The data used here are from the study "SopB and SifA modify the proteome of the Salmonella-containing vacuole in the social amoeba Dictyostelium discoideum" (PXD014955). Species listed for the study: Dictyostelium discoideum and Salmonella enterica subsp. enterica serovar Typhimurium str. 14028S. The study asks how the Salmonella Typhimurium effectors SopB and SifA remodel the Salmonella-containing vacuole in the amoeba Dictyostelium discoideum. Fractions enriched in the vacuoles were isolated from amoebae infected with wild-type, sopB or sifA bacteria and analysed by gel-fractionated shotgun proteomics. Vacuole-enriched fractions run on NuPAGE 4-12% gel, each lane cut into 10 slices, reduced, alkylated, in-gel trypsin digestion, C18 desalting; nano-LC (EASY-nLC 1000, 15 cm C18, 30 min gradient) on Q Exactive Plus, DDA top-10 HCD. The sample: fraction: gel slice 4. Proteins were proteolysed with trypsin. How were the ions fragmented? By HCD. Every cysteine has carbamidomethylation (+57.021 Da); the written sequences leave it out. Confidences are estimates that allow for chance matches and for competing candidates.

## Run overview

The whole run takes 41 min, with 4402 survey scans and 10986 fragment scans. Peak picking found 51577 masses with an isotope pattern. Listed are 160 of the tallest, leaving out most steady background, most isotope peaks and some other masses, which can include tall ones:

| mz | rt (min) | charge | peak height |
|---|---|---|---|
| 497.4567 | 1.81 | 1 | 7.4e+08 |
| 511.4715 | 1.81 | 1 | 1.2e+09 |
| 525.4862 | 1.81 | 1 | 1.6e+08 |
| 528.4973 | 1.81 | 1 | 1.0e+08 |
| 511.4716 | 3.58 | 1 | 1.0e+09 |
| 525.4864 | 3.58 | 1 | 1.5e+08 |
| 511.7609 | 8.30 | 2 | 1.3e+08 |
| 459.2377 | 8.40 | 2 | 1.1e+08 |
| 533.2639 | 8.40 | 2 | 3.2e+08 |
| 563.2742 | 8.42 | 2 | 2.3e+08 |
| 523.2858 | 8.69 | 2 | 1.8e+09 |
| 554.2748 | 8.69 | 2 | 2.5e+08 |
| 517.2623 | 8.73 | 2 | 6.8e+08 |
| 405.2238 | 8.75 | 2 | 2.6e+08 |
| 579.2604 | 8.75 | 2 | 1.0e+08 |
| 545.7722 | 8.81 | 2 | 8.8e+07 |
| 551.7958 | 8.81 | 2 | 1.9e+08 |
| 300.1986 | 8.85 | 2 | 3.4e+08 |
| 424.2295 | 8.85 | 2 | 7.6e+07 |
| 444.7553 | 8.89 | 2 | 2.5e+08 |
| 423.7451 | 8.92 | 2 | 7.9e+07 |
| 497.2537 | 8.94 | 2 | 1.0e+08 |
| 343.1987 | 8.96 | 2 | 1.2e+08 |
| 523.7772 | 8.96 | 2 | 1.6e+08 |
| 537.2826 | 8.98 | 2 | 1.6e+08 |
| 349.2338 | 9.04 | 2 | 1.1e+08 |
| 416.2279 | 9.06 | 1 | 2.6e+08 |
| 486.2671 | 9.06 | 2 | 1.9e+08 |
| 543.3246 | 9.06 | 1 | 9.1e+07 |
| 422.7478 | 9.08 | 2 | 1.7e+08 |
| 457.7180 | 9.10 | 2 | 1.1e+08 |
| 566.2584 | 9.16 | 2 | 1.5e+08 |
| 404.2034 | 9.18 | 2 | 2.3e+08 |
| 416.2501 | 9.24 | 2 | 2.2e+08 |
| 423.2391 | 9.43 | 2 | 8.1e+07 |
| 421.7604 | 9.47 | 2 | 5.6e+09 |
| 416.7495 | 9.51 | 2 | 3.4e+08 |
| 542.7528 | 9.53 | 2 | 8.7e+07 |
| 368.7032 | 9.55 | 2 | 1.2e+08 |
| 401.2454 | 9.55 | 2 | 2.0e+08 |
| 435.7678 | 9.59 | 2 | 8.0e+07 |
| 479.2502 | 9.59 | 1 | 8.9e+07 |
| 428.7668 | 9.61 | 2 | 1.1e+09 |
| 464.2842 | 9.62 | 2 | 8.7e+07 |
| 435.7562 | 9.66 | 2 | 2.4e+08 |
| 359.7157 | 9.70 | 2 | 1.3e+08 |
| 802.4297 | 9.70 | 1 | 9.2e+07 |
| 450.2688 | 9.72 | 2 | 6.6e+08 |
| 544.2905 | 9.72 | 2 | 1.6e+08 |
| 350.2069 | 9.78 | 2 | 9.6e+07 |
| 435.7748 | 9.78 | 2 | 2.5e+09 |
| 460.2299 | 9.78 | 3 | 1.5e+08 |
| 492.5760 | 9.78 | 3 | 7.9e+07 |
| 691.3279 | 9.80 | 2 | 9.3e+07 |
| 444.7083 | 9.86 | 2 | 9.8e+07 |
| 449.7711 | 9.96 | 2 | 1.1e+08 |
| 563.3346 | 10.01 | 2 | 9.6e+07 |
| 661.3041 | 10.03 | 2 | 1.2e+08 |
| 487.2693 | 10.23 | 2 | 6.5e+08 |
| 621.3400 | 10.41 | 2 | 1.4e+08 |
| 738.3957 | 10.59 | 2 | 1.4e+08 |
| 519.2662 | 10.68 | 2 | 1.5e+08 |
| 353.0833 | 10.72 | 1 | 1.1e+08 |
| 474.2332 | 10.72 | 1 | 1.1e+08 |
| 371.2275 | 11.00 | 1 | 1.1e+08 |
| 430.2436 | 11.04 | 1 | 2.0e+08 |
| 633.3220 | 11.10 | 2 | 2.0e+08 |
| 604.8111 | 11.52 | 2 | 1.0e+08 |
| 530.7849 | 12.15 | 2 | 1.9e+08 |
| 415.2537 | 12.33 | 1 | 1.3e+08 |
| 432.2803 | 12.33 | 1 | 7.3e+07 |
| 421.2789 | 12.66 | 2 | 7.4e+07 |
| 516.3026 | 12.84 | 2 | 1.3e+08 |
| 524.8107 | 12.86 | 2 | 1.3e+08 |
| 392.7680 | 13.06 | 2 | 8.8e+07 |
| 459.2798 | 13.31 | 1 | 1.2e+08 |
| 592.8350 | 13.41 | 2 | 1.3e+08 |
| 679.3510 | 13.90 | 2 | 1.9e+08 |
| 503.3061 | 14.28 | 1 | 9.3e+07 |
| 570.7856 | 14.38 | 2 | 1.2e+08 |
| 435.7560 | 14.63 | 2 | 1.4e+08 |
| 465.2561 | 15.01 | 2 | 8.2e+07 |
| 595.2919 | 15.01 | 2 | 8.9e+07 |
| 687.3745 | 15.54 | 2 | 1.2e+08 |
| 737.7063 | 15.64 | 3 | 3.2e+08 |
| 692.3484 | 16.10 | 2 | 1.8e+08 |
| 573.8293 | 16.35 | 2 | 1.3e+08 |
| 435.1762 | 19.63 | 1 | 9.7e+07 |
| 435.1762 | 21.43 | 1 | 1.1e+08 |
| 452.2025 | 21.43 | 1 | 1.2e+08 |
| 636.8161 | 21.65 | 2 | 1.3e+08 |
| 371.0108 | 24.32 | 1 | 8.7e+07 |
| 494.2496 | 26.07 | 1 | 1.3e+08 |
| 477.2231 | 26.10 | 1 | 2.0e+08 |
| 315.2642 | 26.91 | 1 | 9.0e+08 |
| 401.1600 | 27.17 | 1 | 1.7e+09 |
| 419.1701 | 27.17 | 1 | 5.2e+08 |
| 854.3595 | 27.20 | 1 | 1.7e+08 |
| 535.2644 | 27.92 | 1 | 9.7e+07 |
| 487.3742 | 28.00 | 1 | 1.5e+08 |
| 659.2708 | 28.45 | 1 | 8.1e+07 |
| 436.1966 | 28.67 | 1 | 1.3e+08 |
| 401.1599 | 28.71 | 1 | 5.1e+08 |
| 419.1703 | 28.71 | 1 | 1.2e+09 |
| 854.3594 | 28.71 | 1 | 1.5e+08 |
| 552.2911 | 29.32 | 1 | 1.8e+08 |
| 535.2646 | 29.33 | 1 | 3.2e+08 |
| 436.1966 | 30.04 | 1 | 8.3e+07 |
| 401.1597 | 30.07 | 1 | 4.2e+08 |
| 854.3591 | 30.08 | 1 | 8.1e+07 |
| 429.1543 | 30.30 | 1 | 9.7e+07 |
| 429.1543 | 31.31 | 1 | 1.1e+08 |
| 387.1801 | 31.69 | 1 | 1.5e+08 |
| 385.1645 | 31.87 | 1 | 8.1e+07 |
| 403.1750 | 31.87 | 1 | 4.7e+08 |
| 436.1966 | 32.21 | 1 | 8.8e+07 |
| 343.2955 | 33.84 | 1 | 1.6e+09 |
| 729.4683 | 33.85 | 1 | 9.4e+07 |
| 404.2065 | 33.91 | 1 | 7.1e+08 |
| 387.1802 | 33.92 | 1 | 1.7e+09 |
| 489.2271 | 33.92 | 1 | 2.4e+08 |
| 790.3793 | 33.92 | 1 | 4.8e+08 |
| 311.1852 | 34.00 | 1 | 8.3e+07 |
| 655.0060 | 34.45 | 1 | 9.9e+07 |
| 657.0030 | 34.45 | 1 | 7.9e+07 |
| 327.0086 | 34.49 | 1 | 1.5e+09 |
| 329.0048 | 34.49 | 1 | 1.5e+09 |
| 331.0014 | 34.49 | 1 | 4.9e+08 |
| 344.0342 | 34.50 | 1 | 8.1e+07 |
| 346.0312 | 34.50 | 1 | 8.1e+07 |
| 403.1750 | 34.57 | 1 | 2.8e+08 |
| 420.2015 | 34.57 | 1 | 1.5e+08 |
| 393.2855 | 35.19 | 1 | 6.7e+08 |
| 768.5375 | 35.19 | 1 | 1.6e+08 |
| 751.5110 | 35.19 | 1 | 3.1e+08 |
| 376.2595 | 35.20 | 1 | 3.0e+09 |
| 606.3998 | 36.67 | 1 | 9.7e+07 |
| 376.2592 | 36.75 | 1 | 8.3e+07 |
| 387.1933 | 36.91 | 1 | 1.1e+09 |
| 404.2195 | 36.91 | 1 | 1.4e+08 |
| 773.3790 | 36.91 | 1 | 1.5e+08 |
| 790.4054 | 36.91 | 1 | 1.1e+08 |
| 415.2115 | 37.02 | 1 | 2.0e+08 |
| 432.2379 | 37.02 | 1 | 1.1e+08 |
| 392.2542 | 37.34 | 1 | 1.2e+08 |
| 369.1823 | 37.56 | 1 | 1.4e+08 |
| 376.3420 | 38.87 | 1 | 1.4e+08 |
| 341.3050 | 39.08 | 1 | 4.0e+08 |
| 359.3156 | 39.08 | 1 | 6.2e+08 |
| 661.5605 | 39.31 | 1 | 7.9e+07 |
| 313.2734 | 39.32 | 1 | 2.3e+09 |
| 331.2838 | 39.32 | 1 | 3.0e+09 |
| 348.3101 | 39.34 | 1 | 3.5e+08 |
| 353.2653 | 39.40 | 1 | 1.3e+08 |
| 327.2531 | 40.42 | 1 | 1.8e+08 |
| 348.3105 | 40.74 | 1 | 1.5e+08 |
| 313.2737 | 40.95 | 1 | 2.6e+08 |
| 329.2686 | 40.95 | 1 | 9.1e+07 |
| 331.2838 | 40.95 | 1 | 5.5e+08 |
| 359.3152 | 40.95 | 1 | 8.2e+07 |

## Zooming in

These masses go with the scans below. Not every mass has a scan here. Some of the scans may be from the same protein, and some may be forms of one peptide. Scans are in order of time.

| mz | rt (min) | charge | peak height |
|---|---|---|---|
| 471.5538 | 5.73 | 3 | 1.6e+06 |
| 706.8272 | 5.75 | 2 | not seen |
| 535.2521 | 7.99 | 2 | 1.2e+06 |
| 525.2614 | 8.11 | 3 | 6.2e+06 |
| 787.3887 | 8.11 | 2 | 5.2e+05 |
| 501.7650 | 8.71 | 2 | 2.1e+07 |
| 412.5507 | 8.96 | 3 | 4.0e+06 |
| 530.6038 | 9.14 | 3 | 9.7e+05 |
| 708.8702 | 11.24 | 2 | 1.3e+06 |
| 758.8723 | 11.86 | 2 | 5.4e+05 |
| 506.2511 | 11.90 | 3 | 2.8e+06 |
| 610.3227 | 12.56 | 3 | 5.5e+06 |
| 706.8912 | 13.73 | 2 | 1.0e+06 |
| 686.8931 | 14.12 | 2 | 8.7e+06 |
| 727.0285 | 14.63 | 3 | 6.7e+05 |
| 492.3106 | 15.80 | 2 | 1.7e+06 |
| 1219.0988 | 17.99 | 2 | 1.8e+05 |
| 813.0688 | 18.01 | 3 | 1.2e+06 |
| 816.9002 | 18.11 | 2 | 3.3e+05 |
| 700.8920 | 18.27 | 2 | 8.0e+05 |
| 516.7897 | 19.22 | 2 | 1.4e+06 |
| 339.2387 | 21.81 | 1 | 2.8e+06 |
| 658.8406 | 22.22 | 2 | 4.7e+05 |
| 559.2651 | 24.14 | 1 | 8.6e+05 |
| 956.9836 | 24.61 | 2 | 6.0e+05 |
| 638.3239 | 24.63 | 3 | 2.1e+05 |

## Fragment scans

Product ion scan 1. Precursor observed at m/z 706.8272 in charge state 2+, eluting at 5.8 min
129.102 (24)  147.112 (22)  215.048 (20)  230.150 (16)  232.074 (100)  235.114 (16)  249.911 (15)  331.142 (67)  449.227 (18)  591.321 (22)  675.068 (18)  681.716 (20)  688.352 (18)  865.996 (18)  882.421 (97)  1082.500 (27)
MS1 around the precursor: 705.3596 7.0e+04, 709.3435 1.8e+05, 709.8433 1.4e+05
Likeliest peptide: ACVAEPHDGEVTK, probability 0.90
Annotated peaks:
147.112  y1
882.421  y8
1082.500  y10
232.074  b2
331.142  b3
129.102  y1-H2O
230.150  y2-H2O

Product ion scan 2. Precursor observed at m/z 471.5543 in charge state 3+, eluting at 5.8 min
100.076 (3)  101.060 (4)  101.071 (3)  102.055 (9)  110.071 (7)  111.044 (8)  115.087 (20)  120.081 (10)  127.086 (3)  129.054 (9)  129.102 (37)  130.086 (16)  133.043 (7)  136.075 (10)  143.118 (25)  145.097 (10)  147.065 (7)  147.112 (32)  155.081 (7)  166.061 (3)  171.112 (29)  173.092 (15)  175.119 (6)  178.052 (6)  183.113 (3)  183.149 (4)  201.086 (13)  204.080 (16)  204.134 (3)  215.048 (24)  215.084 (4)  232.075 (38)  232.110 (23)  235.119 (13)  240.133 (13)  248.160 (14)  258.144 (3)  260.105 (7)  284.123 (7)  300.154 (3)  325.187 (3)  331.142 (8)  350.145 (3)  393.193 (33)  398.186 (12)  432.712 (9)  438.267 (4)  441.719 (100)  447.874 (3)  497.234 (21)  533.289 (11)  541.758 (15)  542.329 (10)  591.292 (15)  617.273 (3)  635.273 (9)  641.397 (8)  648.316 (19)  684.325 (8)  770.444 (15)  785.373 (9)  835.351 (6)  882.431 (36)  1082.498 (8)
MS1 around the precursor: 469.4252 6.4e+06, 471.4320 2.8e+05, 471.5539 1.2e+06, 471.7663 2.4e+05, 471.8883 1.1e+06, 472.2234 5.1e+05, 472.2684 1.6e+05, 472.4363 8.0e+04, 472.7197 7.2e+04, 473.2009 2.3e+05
The same neutral mass as scan 1, in a different charge state and at about the same time. The peaks in common include that scan's b2, b3, y1, y8 and y10.
Likeliest peptide: ACVAEPHDGEVTK, probability 0.99
Annotated peaks:
147.112  y1
248.160  y2
533.289  y5
648.316  y6
785.373  y7
393.193  y7++
882.431  y8
441.719  y8++
1082.498  y10
541.758  y10++
591.292  y11++
447.874  y12+++
232.075  b2
331.142  b3
129.102  y1-H2O
130.086  y1-NH3
258.144  y5-H2O++
432.712  y8-H2O++
497.234  y9-H2O++
204.080  a2
143.118  int(VA-CO)
171.112  int(VA)
173.092  int(AE-CO)
201.086  int(AE)
232.110  int(CV-CO)
235.119  int(PH)
260.105  int(CV)
300.154  int(VAE)
350.145  int(PHD)
635.273  int(PHDGEV)
102.055  E immonium
110.071  H immonium
133.043  C(cam) immonium

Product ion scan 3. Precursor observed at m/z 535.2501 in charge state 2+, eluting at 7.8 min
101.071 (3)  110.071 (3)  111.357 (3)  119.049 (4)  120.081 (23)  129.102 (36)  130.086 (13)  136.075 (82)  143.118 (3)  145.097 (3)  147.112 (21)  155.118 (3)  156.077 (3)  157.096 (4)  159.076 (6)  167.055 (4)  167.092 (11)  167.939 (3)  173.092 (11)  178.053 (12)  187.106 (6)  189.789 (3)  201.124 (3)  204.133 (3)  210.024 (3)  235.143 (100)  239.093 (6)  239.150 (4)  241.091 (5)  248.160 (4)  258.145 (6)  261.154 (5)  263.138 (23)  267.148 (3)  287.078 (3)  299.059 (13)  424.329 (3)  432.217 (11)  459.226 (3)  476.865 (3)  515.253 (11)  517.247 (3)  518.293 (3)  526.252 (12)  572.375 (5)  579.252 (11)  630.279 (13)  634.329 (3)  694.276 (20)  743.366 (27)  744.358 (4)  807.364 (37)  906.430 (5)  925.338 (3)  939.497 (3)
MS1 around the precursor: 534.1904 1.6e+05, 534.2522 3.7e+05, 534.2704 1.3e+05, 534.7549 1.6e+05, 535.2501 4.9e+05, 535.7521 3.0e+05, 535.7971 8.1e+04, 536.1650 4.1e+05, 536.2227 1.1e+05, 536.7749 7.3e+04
Likeliest peptide: YVIDM(ox)GNNK, probability 0.90
Annotated peaks:
147.112  y1
261.154  y2
432.217  y4
579.252  y5
694.276  y6
807.364  y7
906.430  y8
263.138  b2
129.102  y1-H2O
130.086  y1-NH3
515.253  y5-CH4SO
630.279  y6-CH4SO
743.366  y7-CH4SO
235.143  a2
526.252  parent-H2O++
136.075  Y immonium

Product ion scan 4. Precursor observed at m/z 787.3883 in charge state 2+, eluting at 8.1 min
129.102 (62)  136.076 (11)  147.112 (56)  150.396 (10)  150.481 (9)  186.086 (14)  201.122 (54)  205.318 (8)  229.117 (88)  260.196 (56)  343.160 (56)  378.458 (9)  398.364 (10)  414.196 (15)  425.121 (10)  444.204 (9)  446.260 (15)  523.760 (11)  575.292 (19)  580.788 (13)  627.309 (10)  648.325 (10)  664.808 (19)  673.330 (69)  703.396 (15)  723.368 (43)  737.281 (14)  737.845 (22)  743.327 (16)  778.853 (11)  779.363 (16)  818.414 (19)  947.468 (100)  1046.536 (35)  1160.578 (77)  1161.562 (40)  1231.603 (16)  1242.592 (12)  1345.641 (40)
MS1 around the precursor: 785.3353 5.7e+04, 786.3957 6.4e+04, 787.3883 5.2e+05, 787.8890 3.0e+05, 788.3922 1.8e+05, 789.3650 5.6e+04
Likeliest peptide: VENANVEDKEGEIK, probability 0.99
Annotated peaks:
147.112  y1
260.196  y2
446.260  y4
703.396  y6
818.414  y7
947.468  y8
1046.536  y9
1160.578  y10
580.788  y10++
1231.603  y11
1345.641  y12
673.330  y12++
737.845  y13++
229.117  b2
343.160  b3
414.196  b4
627.309  b6
129.102  y1-H2O
664.808  y12-NH3++
201.122  a2
186.086  int(NA)
444.204  int(KEGE)

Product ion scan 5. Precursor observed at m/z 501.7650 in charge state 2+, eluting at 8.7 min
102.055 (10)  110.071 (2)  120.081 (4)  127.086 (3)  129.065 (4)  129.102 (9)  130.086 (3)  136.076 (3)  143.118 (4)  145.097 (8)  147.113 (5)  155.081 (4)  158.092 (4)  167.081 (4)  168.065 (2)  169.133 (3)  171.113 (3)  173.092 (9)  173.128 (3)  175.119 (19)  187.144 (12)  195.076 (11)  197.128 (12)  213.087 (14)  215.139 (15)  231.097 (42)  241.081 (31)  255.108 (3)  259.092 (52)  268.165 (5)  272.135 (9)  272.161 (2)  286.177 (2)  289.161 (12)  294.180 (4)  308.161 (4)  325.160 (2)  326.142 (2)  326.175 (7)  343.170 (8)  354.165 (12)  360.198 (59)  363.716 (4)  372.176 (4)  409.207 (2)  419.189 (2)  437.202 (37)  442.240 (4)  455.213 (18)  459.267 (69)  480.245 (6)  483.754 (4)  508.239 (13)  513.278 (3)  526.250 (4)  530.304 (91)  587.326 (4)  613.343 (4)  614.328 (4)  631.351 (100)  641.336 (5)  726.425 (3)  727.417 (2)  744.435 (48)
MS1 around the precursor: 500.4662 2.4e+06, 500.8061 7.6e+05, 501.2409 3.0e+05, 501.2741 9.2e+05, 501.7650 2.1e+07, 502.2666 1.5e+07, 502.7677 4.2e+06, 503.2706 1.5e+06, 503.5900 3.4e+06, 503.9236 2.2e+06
Likeliest peptide: EELTAVANR, probability 0.99
Annotated peaks:
175.119  y1
289.161  y2
360.198  y3
459.267  y4
530.304  y5
631.351  y6
744.435  y7
259.092  b2
372.176  b3
158.092  y1-NH3
272.135  y2-NH3
343.170  y3-NH3
442.240  y4-NH3
513.278  y5-NH3
613.343  y6-H2O
614.328  y6-NH3
726.425  y7-H2O
363.716  y7-H2O++
241.081  b2-H2O
354.165  b3-H2O
455.213  b4-H2O
526.250  b5-H2O
102.055  a1
231.097  a2
143.118  int(AV-CO)
145.097  int(TA-CO)
155.081  int(TA-H2O)
171.113  int(AV)
173.092  int(TA)
187.144  int(LT-CO)
197.128  int(LT-H2O)
215.139  int(LT)
268.165  int(LTA-H2O)
272.161  int(TAV)
286.177  int(LTA)

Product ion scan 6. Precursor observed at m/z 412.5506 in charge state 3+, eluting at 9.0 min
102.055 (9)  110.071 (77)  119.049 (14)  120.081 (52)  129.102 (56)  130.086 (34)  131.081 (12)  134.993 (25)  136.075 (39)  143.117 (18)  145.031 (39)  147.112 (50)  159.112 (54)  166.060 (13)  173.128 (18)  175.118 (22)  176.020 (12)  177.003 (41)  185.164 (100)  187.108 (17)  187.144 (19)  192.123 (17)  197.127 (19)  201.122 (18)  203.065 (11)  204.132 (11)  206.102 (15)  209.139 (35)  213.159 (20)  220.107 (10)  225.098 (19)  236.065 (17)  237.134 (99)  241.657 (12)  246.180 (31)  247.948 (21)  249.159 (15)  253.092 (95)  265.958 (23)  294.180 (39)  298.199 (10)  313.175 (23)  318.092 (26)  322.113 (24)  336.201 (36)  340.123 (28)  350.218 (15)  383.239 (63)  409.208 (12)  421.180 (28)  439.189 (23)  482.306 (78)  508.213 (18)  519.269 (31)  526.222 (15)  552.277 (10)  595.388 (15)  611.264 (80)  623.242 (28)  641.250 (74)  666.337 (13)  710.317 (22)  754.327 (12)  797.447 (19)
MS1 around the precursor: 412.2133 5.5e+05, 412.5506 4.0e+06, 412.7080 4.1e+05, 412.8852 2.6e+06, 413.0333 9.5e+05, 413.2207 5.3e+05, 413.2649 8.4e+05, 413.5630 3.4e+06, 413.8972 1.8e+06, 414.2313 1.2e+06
Likeliest peptide: DHSVSDIVHVK, probability 0.99
Annotated peaks:
147.112  y1
246.180  y2
383.239  y3
192.123  y3++
482.306  y4
241.657  y4++
595.388  y5
298.199  y5++
797.447  y7
253.092  b2
340.123  b3
439.189  b4
526.222  b5
641.250  b6
754.327  b7
129.102  y1-H2O
130.086  y1-NH3
322.113  b3-H2O
421.180  b4-H2O
508.213  b5-H2O
623.242  b6-H2O
225.098  a2
336.201  int(VHV)
350.218  int(IVH)
110.071  H immonium

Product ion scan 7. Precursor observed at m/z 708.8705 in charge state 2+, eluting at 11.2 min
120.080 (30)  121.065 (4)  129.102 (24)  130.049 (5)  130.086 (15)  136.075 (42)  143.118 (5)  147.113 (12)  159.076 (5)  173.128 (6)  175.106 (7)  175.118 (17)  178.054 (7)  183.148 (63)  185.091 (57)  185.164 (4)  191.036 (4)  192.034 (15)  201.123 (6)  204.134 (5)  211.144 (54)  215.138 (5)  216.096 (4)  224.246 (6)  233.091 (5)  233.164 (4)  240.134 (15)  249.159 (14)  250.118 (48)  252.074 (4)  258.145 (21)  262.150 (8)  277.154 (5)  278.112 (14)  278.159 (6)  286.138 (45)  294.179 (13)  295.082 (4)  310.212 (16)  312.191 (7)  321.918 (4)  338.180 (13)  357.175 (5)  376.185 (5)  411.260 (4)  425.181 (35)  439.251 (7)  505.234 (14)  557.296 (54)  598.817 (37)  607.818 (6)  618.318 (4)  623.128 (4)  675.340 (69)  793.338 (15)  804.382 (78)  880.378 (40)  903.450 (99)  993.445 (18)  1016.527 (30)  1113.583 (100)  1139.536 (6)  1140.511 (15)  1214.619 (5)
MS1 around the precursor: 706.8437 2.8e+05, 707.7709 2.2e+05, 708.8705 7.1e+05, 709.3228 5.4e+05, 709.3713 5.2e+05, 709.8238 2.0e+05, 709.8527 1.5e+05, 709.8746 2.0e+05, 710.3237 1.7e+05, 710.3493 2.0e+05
Likeliest peptide: TTTPIVEGLNESR, probability 0.99
Annotated peaks:
175.118  y1
262.150  y2
505.234  y4
618.318  y5
675.340  y6
804.382  y7
903.450  y8
1016.527  y9
1113.583  y10
557.296  y10++
607.818  y11++
598.817  y11-H2O++
185.091  b2-H2O
286.138  b3-H2O
175.106  a2
183.148  int(PI-CO)
211.144  int(PI)
294.179  int(TPI-H2O)
310.212  int(PIV)
312.191  int(TPI)
357.175  int(LNE)
411.260  int(TPIV)
439.251  int(PIVE)

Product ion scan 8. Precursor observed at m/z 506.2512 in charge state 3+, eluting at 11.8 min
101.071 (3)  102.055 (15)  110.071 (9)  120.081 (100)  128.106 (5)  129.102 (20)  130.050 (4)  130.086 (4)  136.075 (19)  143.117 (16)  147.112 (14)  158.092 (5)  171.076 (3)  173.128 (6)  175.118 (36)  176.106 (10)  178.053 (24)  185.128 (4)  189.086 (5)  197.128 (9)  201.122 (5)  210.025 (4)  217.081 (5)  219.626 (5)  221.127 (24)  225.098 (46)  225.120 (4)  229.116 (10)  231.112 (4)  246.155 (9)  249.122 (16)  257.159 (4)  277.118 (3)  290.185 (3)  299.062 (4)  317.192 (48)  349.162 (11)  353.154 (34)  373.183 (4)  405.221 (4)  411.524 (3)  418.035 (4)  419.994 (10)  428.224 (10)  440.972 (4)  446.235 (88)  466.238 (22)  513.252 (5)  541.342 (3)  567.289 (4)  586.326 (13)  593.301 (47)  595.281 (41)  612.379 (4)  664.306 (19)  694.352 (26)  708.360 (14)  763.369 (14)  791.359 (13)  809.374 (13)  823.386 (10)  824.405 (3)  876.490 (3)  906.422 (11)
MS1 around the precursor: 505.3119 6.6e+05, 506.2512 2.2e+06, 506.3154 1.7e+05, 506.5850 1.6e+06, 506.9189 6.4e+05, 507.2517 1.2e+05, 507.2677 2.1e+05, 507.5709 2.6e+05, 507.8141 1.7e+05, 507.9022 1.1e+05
Likeliest peptide: SHQIELDTFEAAR, probability 0.99
Annotated peaks:
175.118  y1
246.155  y2
317.192  y3
446.235  y4
593.301  y5
694.352  y6
809.374  y7
225.098  b2
353.154  b3
466.238  b4
595.281  b5
708.360  b6
823.386  b7
158.092  y1-NH3
428.224  y4-H2O
791.359  y7-H2O
906.422  b8-H2O
567.289  a5
189.086  int(DT-CO)
201.122  int(LD-CO)
217.081  int(DT)
221.127  int(TF-CO)
229.116  int(LD)
231.112  int(TF-H2O)
249.122  int(TF)
277.118  int(FE)
101.071  Q immonium
102.055  E immonium
110.071  H immonium
120.081  F immonium

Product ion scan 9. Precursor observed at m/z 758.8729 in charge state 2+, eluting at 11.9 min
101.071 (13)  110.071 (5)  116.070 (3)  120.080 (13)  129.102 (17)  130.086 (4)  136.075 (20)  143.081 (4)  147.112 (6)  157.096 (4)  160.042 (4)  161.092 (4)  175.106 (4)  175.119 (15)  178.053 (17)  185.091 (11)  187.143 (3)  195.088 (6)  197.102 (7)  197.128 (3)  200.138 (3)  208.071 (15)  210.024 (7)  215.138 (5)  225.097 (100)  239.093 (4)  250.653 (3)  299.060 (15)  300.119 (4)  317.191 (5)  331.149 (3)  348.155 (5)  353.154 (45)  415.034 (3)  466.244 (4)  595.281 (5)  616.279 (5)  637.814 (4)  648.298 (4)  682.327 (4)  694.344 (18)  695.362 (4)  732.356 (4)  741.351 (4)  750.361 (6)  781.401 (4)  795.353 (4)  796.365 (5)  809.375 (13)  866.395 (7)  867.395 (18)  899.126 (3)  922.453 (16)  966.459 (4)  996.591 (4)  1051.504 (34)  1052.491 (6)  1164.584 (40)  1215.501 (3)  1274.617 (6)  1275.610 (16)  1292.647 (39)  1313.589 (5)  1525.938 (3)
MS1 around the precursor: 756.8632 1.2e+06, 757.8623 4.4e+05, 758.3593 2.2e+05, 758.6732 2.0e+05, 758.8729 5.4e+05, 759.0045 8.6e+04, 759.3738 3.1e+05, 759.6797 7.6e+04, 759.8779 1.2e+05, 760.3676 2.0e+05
Same neutral mass as scan 8, at another charge and at about the same time. Recurring here: that scan's b2, b3, b4, b5, y1, y3, y6 and y7.
Likeliest peptide: SHQIELDTFEAAR, probability 0.99
Annotated peaks:
175.119  y1
317.191  y3
694.344  y6
809.375  y7
922.453  y8
1051.504  y9
1164.584  y10
1292.647  y11
225.097  b2
353.154  b3
466.244  b4
595.281  b5
1274.617  y11-H2O
1275.610  y11-NH3
637.814  y11-H2O++
197.102  a2
750.361  parent-NH3++
143.081  int(AA)
348.155  int(FEA)
101.071  Q immonium
110.071  H immonium
120.080  F immonium

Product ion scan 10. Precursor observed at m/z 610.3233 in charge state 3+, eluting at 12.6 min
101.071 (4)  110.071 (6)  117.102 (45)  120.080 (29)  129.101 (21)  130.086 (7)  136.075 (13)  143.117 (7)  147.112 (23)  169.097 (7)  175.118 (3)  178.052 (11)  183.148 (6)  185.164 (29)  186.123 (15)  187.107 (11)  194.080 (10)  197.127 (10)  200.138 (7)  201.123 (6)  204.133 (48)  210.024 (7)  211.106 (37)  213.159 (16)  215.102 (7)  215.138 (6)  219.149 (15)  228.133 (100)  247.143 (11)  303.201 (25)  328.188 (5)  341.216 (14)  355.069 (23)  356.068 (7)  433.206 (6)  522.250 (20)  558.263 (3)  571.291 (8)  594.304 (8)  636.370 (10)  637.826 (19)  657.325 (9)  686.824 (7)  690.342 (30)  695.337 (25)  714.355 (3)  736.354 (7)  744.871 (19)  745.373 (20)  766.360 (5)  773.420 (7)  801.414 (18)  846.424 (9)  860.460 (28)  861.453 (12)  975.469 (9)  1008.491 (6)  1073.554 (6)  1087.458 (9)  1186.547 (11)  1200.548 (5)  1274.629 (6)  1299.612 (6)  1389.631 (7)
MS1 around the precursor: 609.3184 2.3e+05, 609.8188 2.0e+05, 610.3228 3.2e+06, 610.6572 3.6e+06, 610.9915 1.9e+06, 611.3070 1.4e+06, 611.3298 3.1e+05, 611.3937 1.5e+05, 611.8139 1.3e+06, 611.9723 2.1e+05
Likeliest peptide: VQIVDSNNVSHSFVVGK, probability 0.99
Annotated peaks:
147.112  y1
204.133  y2
303.201  y3
636.370  y6
773.420  y7
860.460  y8
594.304  y11++
1274.629  y12
637.826  y12++
695.337  y13++
744.871  y14++
801.414  y15++
228.133  b2
341.216  b3
129.101  y1-H2O
130.086  y1-NH3
186.123  y2-H2O
187.107  y2-NH3
686.824  y13-NH3++
736.354  y14-NH3++
211.106  b2-NH3
200.138  a2
185.164  int(IV-CO)
213.159  int(IV)
215.102  int(VD)
219.149  int(FV-CO)
247.143  int(FV)
101.071  Q immonium
110.071  H immonium
120.080  F immonium
745.373  y14++ isotope

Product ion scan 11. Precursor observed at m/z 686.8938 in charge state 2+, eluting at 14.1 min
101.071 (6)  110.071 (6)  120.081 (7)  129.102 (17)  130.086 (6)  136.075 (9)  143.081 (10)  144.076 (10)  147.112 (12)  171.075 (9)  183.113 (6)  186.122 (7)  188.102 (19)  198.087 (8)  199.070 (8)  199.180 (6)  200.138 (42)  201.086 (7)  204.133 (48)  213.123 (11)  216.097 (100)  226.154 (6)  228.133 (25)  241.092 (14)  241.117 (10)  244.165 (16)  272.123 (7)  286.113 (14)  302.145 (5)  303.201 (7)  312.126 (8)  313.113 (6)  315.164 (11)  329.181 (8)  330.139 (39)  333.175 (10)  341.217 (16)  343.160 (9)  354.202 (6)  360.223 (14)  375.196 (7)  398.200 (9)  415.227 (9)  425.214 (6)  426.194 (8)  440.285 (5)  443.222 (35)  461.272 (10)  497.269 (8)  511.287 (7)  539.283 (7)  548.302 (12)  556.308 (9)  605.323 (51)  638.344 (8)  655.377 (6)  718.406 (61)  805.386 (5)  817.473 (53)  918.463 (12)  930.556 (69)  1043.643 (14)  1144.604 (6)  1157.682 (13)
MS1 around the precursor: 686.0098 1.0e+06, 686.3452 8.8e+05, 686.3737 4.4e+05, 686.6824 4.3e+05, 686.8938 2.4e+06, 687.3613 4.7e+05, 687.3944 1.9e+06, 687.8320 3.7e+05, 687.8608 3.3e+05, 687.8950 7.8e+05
Likeliest peptide: NTNILVLGSTGVGK, probability 0.99
Annotated peaks:
147.112  y1
204.133  y2
303.201  y3
360.223  y4
461.272  y5
548.302  y6
605.323  y7
718.406  y8
817.473  y9
930.556  y10
1043.643  y11
1157.682  y12
216.097  b2
330.139  b3
443.222  b4
556.308  b5
655.377  b6
129.102  y1-H2O
130.086  y1-NH3
186.122  y2-H2O
198.087  b2-H2O
199.070  b2-NH3
312.126  b3-H2O
313.113  b3-NH3
425.214  b4-H2O
426.194  b4-NH3
539.283  b5-NH3
638.344  b6-NH3
188.102  a2
302.145  a3
415.227  a4
200.138  int(NI-CO)
228.133  int(NI)
315.164  int(TGVG)
329.181  int(TNI)
341.217  int(NIL)
440.285  int(NILV)

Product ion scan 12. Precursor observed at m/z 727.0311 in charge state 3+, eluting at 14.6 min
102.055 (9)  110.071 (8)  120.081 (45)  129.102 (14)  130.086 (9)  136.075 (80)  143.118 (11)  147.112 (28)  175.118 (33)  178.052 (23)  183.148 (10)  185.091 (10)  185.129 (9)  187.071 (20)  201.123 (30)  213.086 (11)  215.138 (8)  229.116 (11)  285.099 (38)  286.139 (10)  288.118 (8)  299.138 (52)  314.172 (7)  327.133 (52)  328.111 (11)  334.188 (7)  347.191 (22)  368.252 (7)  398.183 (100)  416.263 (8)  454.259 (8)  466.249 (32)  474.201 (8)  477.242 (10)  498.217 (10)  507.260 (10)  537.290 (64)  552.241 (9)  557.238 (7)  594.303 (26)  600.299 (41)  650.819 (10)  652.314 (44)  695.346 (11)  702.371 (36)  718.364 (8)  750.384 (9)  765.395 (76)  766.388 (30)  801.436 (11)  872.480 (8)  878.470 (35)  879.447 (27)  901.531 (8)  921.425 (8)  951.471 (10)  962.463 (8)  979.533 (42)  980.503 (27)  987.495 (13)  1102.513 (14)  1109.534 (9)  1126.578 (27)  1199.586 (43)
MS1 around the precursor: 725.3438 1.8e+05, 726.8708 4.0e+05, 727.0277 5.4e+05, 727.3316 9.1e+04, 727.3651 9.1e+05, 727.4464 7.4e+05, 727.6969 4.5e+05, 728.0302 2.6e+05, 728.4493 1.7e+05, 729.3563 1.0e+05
Likeliest peptide: M(ox)HIPVVGETPDDAVNQLAEK, probability 0.98
Annotated peaks:
147.112  y1
347.191  y3
702.371  y6
801.436  y7
872.480  y8
987.495  y9
1199.586  y11
600.299  y11++
650.819  y12++
285.099  b2
398.183  b3
594.303  b5
750.384  b7
129.102  y1-H2O
130.086  y1-NH3
962.463  b9-H2O
286.139  int(VGE)
288.118  int(GET)
328.111  int(PDD)
498.217  int(PDDAV)
102.055  E immonium
110.071  H immonium

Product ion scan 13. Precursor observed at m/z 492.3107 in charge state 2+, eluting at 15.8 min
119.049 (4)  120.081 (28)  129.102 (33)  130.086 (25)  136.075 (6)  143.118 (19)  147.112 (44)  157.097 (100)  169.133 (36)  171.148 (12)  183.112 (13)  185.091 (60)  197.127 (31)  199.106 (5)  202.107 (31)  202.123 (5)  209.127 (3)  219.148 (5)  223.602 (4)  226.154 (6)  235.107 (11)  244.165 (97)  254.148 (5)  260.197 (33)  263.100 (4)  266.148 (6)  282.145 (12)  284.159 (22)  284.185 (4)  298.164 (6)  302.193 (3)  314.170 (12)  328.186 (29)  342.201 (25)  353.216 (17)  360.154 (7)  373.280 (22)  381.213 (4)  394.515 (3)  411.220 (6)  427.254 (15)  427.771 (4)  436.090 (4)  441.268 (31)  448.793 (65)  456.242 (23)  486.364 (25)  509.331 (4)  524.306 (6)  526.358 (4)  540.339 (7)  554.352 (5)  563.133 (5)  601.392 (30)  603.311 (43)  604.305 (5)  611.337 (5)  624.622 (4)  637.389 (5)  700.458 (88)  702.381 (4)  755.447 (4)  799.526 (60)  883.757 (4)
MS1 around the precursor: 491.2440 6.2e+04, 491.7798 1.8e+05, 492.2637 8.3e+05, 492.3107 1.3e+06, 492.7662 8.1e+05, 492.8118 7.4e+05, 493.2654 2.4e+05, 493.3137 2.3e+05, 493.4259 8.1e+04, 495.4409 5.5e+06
Likeliest peptide: SPVVDILLK, probability 0.99
Annotated peaks:
147.112  y1
260.197  y2
373.280  y3
486.364  y4
601.392  y5
700.458  y6
799.526  y7
448.793  y8++
185.091  b2
284.159  b3
611.337  b6
129.102  y1-H2O
130.086  y1-NH3
266.148  b3-H2O
157.097  a2
169.133  int(PV-CO)
197.127  int(PV)
314.170  int(VVD)
328.186  int(VDI)
342.201  int(DIL)
411.220  int(PVVD)
427.254  int(VVDI)
441.268  int(VDIL)
524.306  int(PVVDI)
637.389  int(PVVDIL)

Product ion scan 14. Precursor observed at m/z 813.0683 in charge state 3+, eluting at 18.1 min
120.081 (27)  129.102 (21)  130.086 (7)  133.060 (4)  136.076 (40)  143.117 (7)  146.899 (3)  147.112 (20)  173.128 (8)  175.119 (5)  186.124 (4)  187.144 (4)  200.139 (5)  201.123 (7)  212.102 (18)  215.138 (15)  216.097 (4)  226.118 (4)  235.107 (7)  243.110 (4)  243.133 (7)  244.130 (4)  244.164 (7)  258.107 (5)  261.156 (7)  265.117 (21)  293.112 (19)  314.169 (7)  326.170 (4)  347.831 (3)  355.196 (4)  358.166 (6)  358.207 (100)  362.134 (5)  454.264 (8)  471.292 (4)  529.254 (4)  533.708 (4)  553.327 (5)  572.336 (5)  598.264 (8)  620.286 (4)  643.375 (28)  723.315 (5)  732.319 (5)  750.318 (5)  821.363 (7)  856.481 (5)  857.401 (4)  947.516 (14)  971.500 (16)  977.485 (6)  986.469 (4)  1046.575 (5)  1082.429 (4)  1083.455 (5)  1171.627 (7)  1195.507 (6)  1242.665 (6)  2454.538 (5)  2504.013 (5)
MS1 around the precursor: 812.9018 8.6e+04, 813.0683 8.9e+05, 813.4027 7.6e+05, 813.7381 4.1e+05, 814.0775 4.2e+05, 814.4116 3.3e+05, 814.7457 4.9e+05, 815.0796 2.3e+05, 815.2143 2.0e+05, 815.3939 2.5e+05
Likeliest peptide: YESLEQAM(ox)NLASLDNVATIPNK, probability 0.99
Annotated peaks:
147.112  y1
261.156  y2
358.207  y3
471.292  y4
572.336  y5
643.375  y6
856.481  y8
971.500  y9
1171.627  y11
1242.665  y12
293.112  b2
750.318  b6
821.363  b7
1082.429  b9
1195.507  b10
129.102  y1-H2O
130.086  y1-NH3
244.130  y2-NH3
454.264  y4-NH3
362.134  b3-H2O
732.319  b6-H2O
265.117  a2
173.128  int(SL-CO)
187.144  int(TI-CO)
201.123  int(SL)
212.102  int(PN)
215.138  int(TI)
243.133  int(LE)
258.107  int(EQ)
136.076  Y immonium

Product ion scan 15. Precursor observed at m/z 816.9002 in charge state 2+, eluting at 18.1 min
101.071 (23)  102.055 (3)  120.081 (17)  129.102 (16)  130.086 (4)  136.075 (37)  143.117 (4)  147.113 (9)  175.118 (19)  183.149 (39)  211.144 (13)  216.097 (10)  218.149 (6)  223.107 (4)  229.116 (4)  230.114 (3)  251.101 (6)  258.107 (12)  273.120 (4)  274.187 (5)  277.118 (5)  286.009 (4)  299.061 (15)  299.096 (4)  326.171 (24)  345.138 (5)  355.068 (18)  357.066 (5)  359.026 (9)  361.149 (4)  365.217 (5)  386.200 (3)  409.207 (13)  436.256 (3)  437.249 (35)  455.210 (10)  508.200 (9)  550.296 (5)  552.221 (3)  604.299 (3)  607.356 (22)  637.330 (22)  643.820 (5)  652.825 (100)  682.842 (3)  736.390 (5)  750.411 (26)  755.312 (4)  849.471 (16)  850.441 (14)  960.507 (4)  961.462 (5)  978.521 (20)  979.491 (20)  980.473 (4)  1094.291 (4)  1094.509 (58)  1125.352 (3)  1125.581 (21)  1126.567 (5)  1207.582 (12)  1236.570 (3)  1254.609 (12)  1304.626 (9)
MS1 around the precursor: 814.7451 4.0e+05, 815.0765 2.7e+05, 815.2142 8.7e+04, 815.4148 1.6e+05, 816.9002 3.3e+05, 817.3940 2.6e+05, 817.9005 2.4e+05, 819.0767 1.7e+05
Likeliest peptide: YSQEFEVLSNAFAK, probability 0.99
Annotated peaks:
147.113  y1
218.149  y2
365.217  y3
436.256  y4
550.296  y5
637.330  y6
750.411  y7
849.471  y8
978.521  y9
1125.581  y10
251.101  b2
508.200  b4
129.102  y1-H2O
130.086  y1-NH3
960.507  y9-H2O
682.842  y12-H2O++
361.149  b3-H2O
223.107  a2
273.120  int(SNA)
345.138  int(SQE)
386.200  int(LSNA)
101.071  Q immonium
102.055  E immonium
120.081  F immonium
136.075  Y immonium

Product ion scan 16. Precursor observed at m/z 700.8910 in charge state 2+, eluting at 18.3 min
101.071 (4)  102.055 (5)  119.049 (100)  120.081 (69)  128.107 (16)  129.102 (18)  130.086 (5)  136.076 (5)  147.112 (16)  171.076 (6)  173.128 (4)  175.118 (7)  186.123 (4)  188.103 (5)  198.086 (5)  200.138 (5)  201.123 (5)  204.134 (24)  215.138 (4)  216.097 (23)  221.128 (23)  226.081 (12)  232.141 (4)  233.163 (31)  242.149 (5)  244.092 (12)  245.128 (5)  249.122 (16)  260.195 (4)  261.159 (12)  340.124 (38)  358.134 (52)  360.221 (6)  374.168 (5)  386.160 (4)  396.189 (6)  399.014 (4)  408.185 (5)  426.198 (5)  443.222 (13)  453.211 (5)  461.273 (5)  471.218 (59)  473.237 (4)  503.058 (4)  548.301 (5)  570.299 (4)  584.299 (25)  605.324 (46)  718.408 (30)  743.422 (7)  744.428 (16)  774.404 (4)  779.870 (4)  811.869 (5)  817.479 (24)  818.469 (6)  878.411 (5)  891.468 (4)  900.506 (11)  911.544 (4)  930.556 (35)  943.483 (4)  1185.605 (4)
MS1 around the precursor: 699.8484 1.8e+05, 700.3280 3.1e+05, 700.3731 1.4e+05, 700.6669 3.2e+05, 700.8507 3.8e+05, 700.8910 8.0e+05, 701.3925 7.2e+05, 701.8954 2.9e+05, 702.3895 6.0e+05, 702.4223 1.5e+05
Against scan 11, the neutral mass is about 27.99 Da heavier. The peaks in common include that scan's y2, y4, y5, y6, y7, y8, y9 and y10. Shifted by that mass: scan 11's b2 to 244.092, b3 to 358.134, b4 to 471.218, b5 to 584.299.
Likeliest peptide: (fo)-NTNILVLGSTGVGK, probability 0.90
Annotated peaks:
147.112  y1
204.134  y2
360.221  y4
461.273  y5
548.301  y6
605.324  y7
718.408  y8
817.479  y9
930.556  y10
244.092  b2
358.134  b3
471.218  b4
584.299  b5
129.102  y1-H2O
130.086  y1-NH3
186.123  y2-H2O
226.081  b2-H2O
340.124  b3-H2O
453.211  b4-H2O
216.097  a2
443.222  a4

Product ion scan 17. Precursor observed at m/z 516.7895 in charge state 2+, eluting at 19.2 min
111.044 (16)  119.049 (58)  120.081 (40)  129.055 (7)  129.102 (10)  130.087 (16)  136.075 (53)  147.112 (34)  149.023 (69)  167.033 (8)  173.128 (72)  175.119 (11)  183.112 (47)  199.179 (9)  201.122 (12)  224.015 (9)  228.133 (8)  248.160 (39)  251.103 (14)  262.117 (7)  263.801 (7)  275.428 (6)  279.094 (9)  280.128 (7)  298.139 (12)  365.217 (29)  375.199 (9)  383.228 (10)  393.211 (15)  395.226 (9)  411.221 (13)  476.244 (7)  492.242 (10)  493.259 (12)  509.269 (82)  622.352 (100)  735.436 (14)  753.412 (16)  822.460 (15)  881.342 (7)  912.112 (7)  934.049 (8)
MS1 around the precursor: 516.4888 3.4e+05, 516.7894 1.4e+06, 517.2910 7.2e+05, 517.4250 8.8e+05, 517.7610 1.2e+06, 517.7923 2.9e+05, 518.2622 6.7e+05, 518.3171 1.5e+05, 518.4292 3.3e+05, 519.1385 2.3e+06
Likeliest peptide: (pyro)-QVSLINFTK, probability 0.99
Annotated peaks:
147.112  y1
248.160  y2
395.226  y3
509.269  y4
622.352  y5
735.436  y6
822.460  y7
298.139  b3
411.221  b4
129.102  y1-H2O
130.087  y1-NH3
492.242  y4-NH3
280.128  b3-H2O
393.211  b4-H2O
183.112  a2
383.228  a4
173.128  int(SL-CO)
201.122  int(SL)
228.133  int(IN)
262.117  int(NF)
375.199  int(INF)
476.244  int(INFT)
120.081  F immonium

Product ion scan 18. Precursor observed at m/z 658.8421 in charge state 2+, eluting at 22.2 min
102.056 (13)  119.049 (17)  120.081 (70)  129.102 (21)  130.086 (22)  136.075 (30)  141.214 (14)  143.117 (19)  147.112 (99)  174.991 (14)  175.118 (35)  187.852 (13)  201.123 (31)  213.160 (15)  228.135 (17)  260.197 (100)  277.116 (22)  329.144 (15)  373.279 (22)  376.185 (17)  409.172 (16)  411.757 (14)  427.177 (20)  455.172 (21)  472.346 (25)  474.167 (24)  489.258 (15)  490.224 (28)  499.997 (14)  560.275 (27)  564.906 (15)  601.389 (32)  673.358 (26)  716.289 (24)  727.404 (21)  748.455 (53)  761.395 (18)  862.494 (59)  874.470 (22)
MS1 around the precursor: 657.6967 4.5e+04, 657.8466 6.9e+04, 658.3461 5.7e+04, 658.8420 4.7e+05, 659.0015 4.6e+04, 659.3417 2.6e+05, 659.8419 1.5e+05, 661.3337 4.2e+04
Likeliest peptide: (pyro)-QDDLNFEVILK, probability 0.99
Annotated peaks:
147.112  y1
260.197  y2
373.279  y3
472.346  y4
601.389  y5
748.455  y6
862.494  y7
455.172  b4
716.289  b6
129.102  y1-H2O
130.086  y1-NH3
427.177  a4
213.160  int(VI)
228.135  int(LN)
277.116  int(FE)
376.185  int(FEV)
490.224  int(DLNF)
102.056  E immonium
120.081  F immonium

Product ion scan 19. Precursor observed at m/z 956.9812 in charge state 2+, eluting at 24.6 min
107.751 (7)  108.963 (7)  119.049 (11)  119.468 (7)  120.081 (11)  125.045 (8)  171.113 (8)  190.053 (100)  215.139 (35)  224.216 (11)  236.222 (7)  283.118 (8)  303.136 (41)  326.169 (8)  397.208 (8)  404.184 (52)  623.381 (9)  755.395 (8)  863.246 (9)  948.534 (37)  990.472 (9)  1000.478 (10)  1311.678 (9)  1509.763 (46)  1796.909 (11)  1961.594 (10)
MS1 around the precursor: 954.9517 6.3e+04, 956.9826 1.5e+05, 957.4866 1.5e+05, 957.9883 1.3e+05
Likeliest peptide: (ac)-M(ox)ITPTSFEPVELLYSK, probability 0.90
Annotated peaks:
397.208  y3
623.381  y5
948.534  y8
1311.678  y11
1509.763  y13
755.395  y13++
190.053  b1
303.136  b2
404.184  b3
215.139  int(IT)
326.169  int(EPV)
120.081  F immonium

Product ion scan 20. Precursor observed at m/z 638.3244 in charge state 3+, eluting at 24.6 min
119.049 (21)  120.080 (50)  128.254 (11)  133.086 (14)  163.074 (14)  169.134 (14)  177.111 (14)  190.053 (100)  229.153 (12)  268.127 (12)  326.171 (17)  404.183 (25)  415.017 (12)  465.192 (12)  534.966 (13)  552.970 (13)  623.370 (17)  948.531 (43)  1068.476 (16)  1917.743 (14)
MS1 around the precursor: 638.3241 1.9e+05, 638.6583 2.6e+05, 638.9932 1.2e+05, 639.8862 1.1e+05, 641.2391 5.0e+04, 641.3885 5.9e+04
The same neutral mass as scan 19, in a different charge state and at about the same time. Recurring here: scan 19's b1, b3, y5 and y8.
Likeliest peptide: (ac)-M(ox)ITPTSFEPVELLYSK, probability 0.90
Annotated peaks:
623.370  y5
948.531  y8
190.053  b1
404.183  b3
326.171  int(EPV)
120.080  F immonium

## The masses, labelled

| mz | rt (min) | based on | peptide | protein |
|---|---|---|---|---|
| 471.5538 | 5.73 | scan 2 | ACVAEPHDGEVTK | DD8-14 |
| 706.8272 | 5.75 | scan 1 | ACVAEPHDGEVTK | DD8-14 |
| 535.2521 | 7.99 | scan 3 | YVIDM(ox)GNNK | DD8-14 |
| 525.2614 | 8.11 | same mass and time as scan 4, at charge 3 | VENANVEDKEGEIK | DD8-14 |
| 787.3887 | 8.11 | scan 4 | VENANVEDKEGEIK | DD8-14 |
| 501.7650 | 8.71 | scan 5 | EELTAVANR | DD8-14 |
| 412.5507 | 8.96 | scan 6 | DHSVSDIVHVK | DD8-14 |
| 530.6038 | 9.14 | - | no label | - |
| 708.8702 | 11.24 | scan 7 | TTTPIVEGLNESR | gefA |
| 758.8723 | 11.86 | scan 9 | SHQIELDTFEAAR | DD8-14 |
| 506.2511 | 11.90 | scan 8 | SHQIELDTFEAAR | DD8-14 |
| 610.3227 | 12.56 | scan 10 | VQIVDSNNVSHSFVVGK | DD8-14 |
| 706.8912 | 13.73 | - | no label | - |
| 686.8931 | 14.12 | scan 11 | NTNILVLGSTGVGK | DD8-14 |
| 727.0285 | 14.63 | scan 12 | M(ox)HIPVVGETPDDAVNQLAEK | DD8-14 |
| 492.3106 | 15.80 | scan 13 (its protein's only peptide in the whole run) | SPVVDILLK | Uncharacterized protein (Q55FM2) (rests on one peptide) |
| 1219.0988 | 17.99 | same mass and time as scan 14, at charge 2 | YESLEQAM(ox)NLASLDNVATIPNK | DD8-14 |
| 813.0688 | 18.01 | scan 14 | YESLEQAM(ox)NLASLDNVATIPNK | DD8-14 |
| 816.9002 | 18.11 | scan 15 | YSQEFEVLSNAFAK | DD8-14 |
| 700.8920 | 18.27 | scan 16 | (fo)-NTNILVLGSTGVGK | DD8-14 |
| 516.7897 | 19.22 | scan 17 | (pyro)-QVSLINFTK | gefA |
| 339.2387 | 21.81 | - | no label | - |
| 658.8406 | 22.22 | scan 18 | (pyro)-QDDLNFEVILK | DD8-14 |
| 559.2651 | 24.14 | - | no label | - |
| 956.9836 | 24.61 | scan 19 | (ac)-M(ox)ITPTSFEPVELLYSK | gefA |
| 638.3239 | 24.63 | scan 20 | (ac)-M(ox)ITPTSFEPVELLYSK | gefA |

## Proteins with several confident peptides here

- Scans 1, 2, 3, 4, 5, 6, 8, 9, 10, 11, 12, 14, 15, 16 and 18: 12 peptides of AAA ATPase domain-containing protein (DD8-14, Q58A41). These scans cover residues 1-47, 77-90, 103-141, 162-170, 188-198, 473-483, 501-509, 521-534 and 584-596 of its 663 residues.
- Scans 7, 17, 19 and 20: 3 peptides of Ras guanine nucleotide exchange factor A (gefA, Q54PQ4). These scans cover residues 1-16, 97-109 and 529-537 of its 605 residues.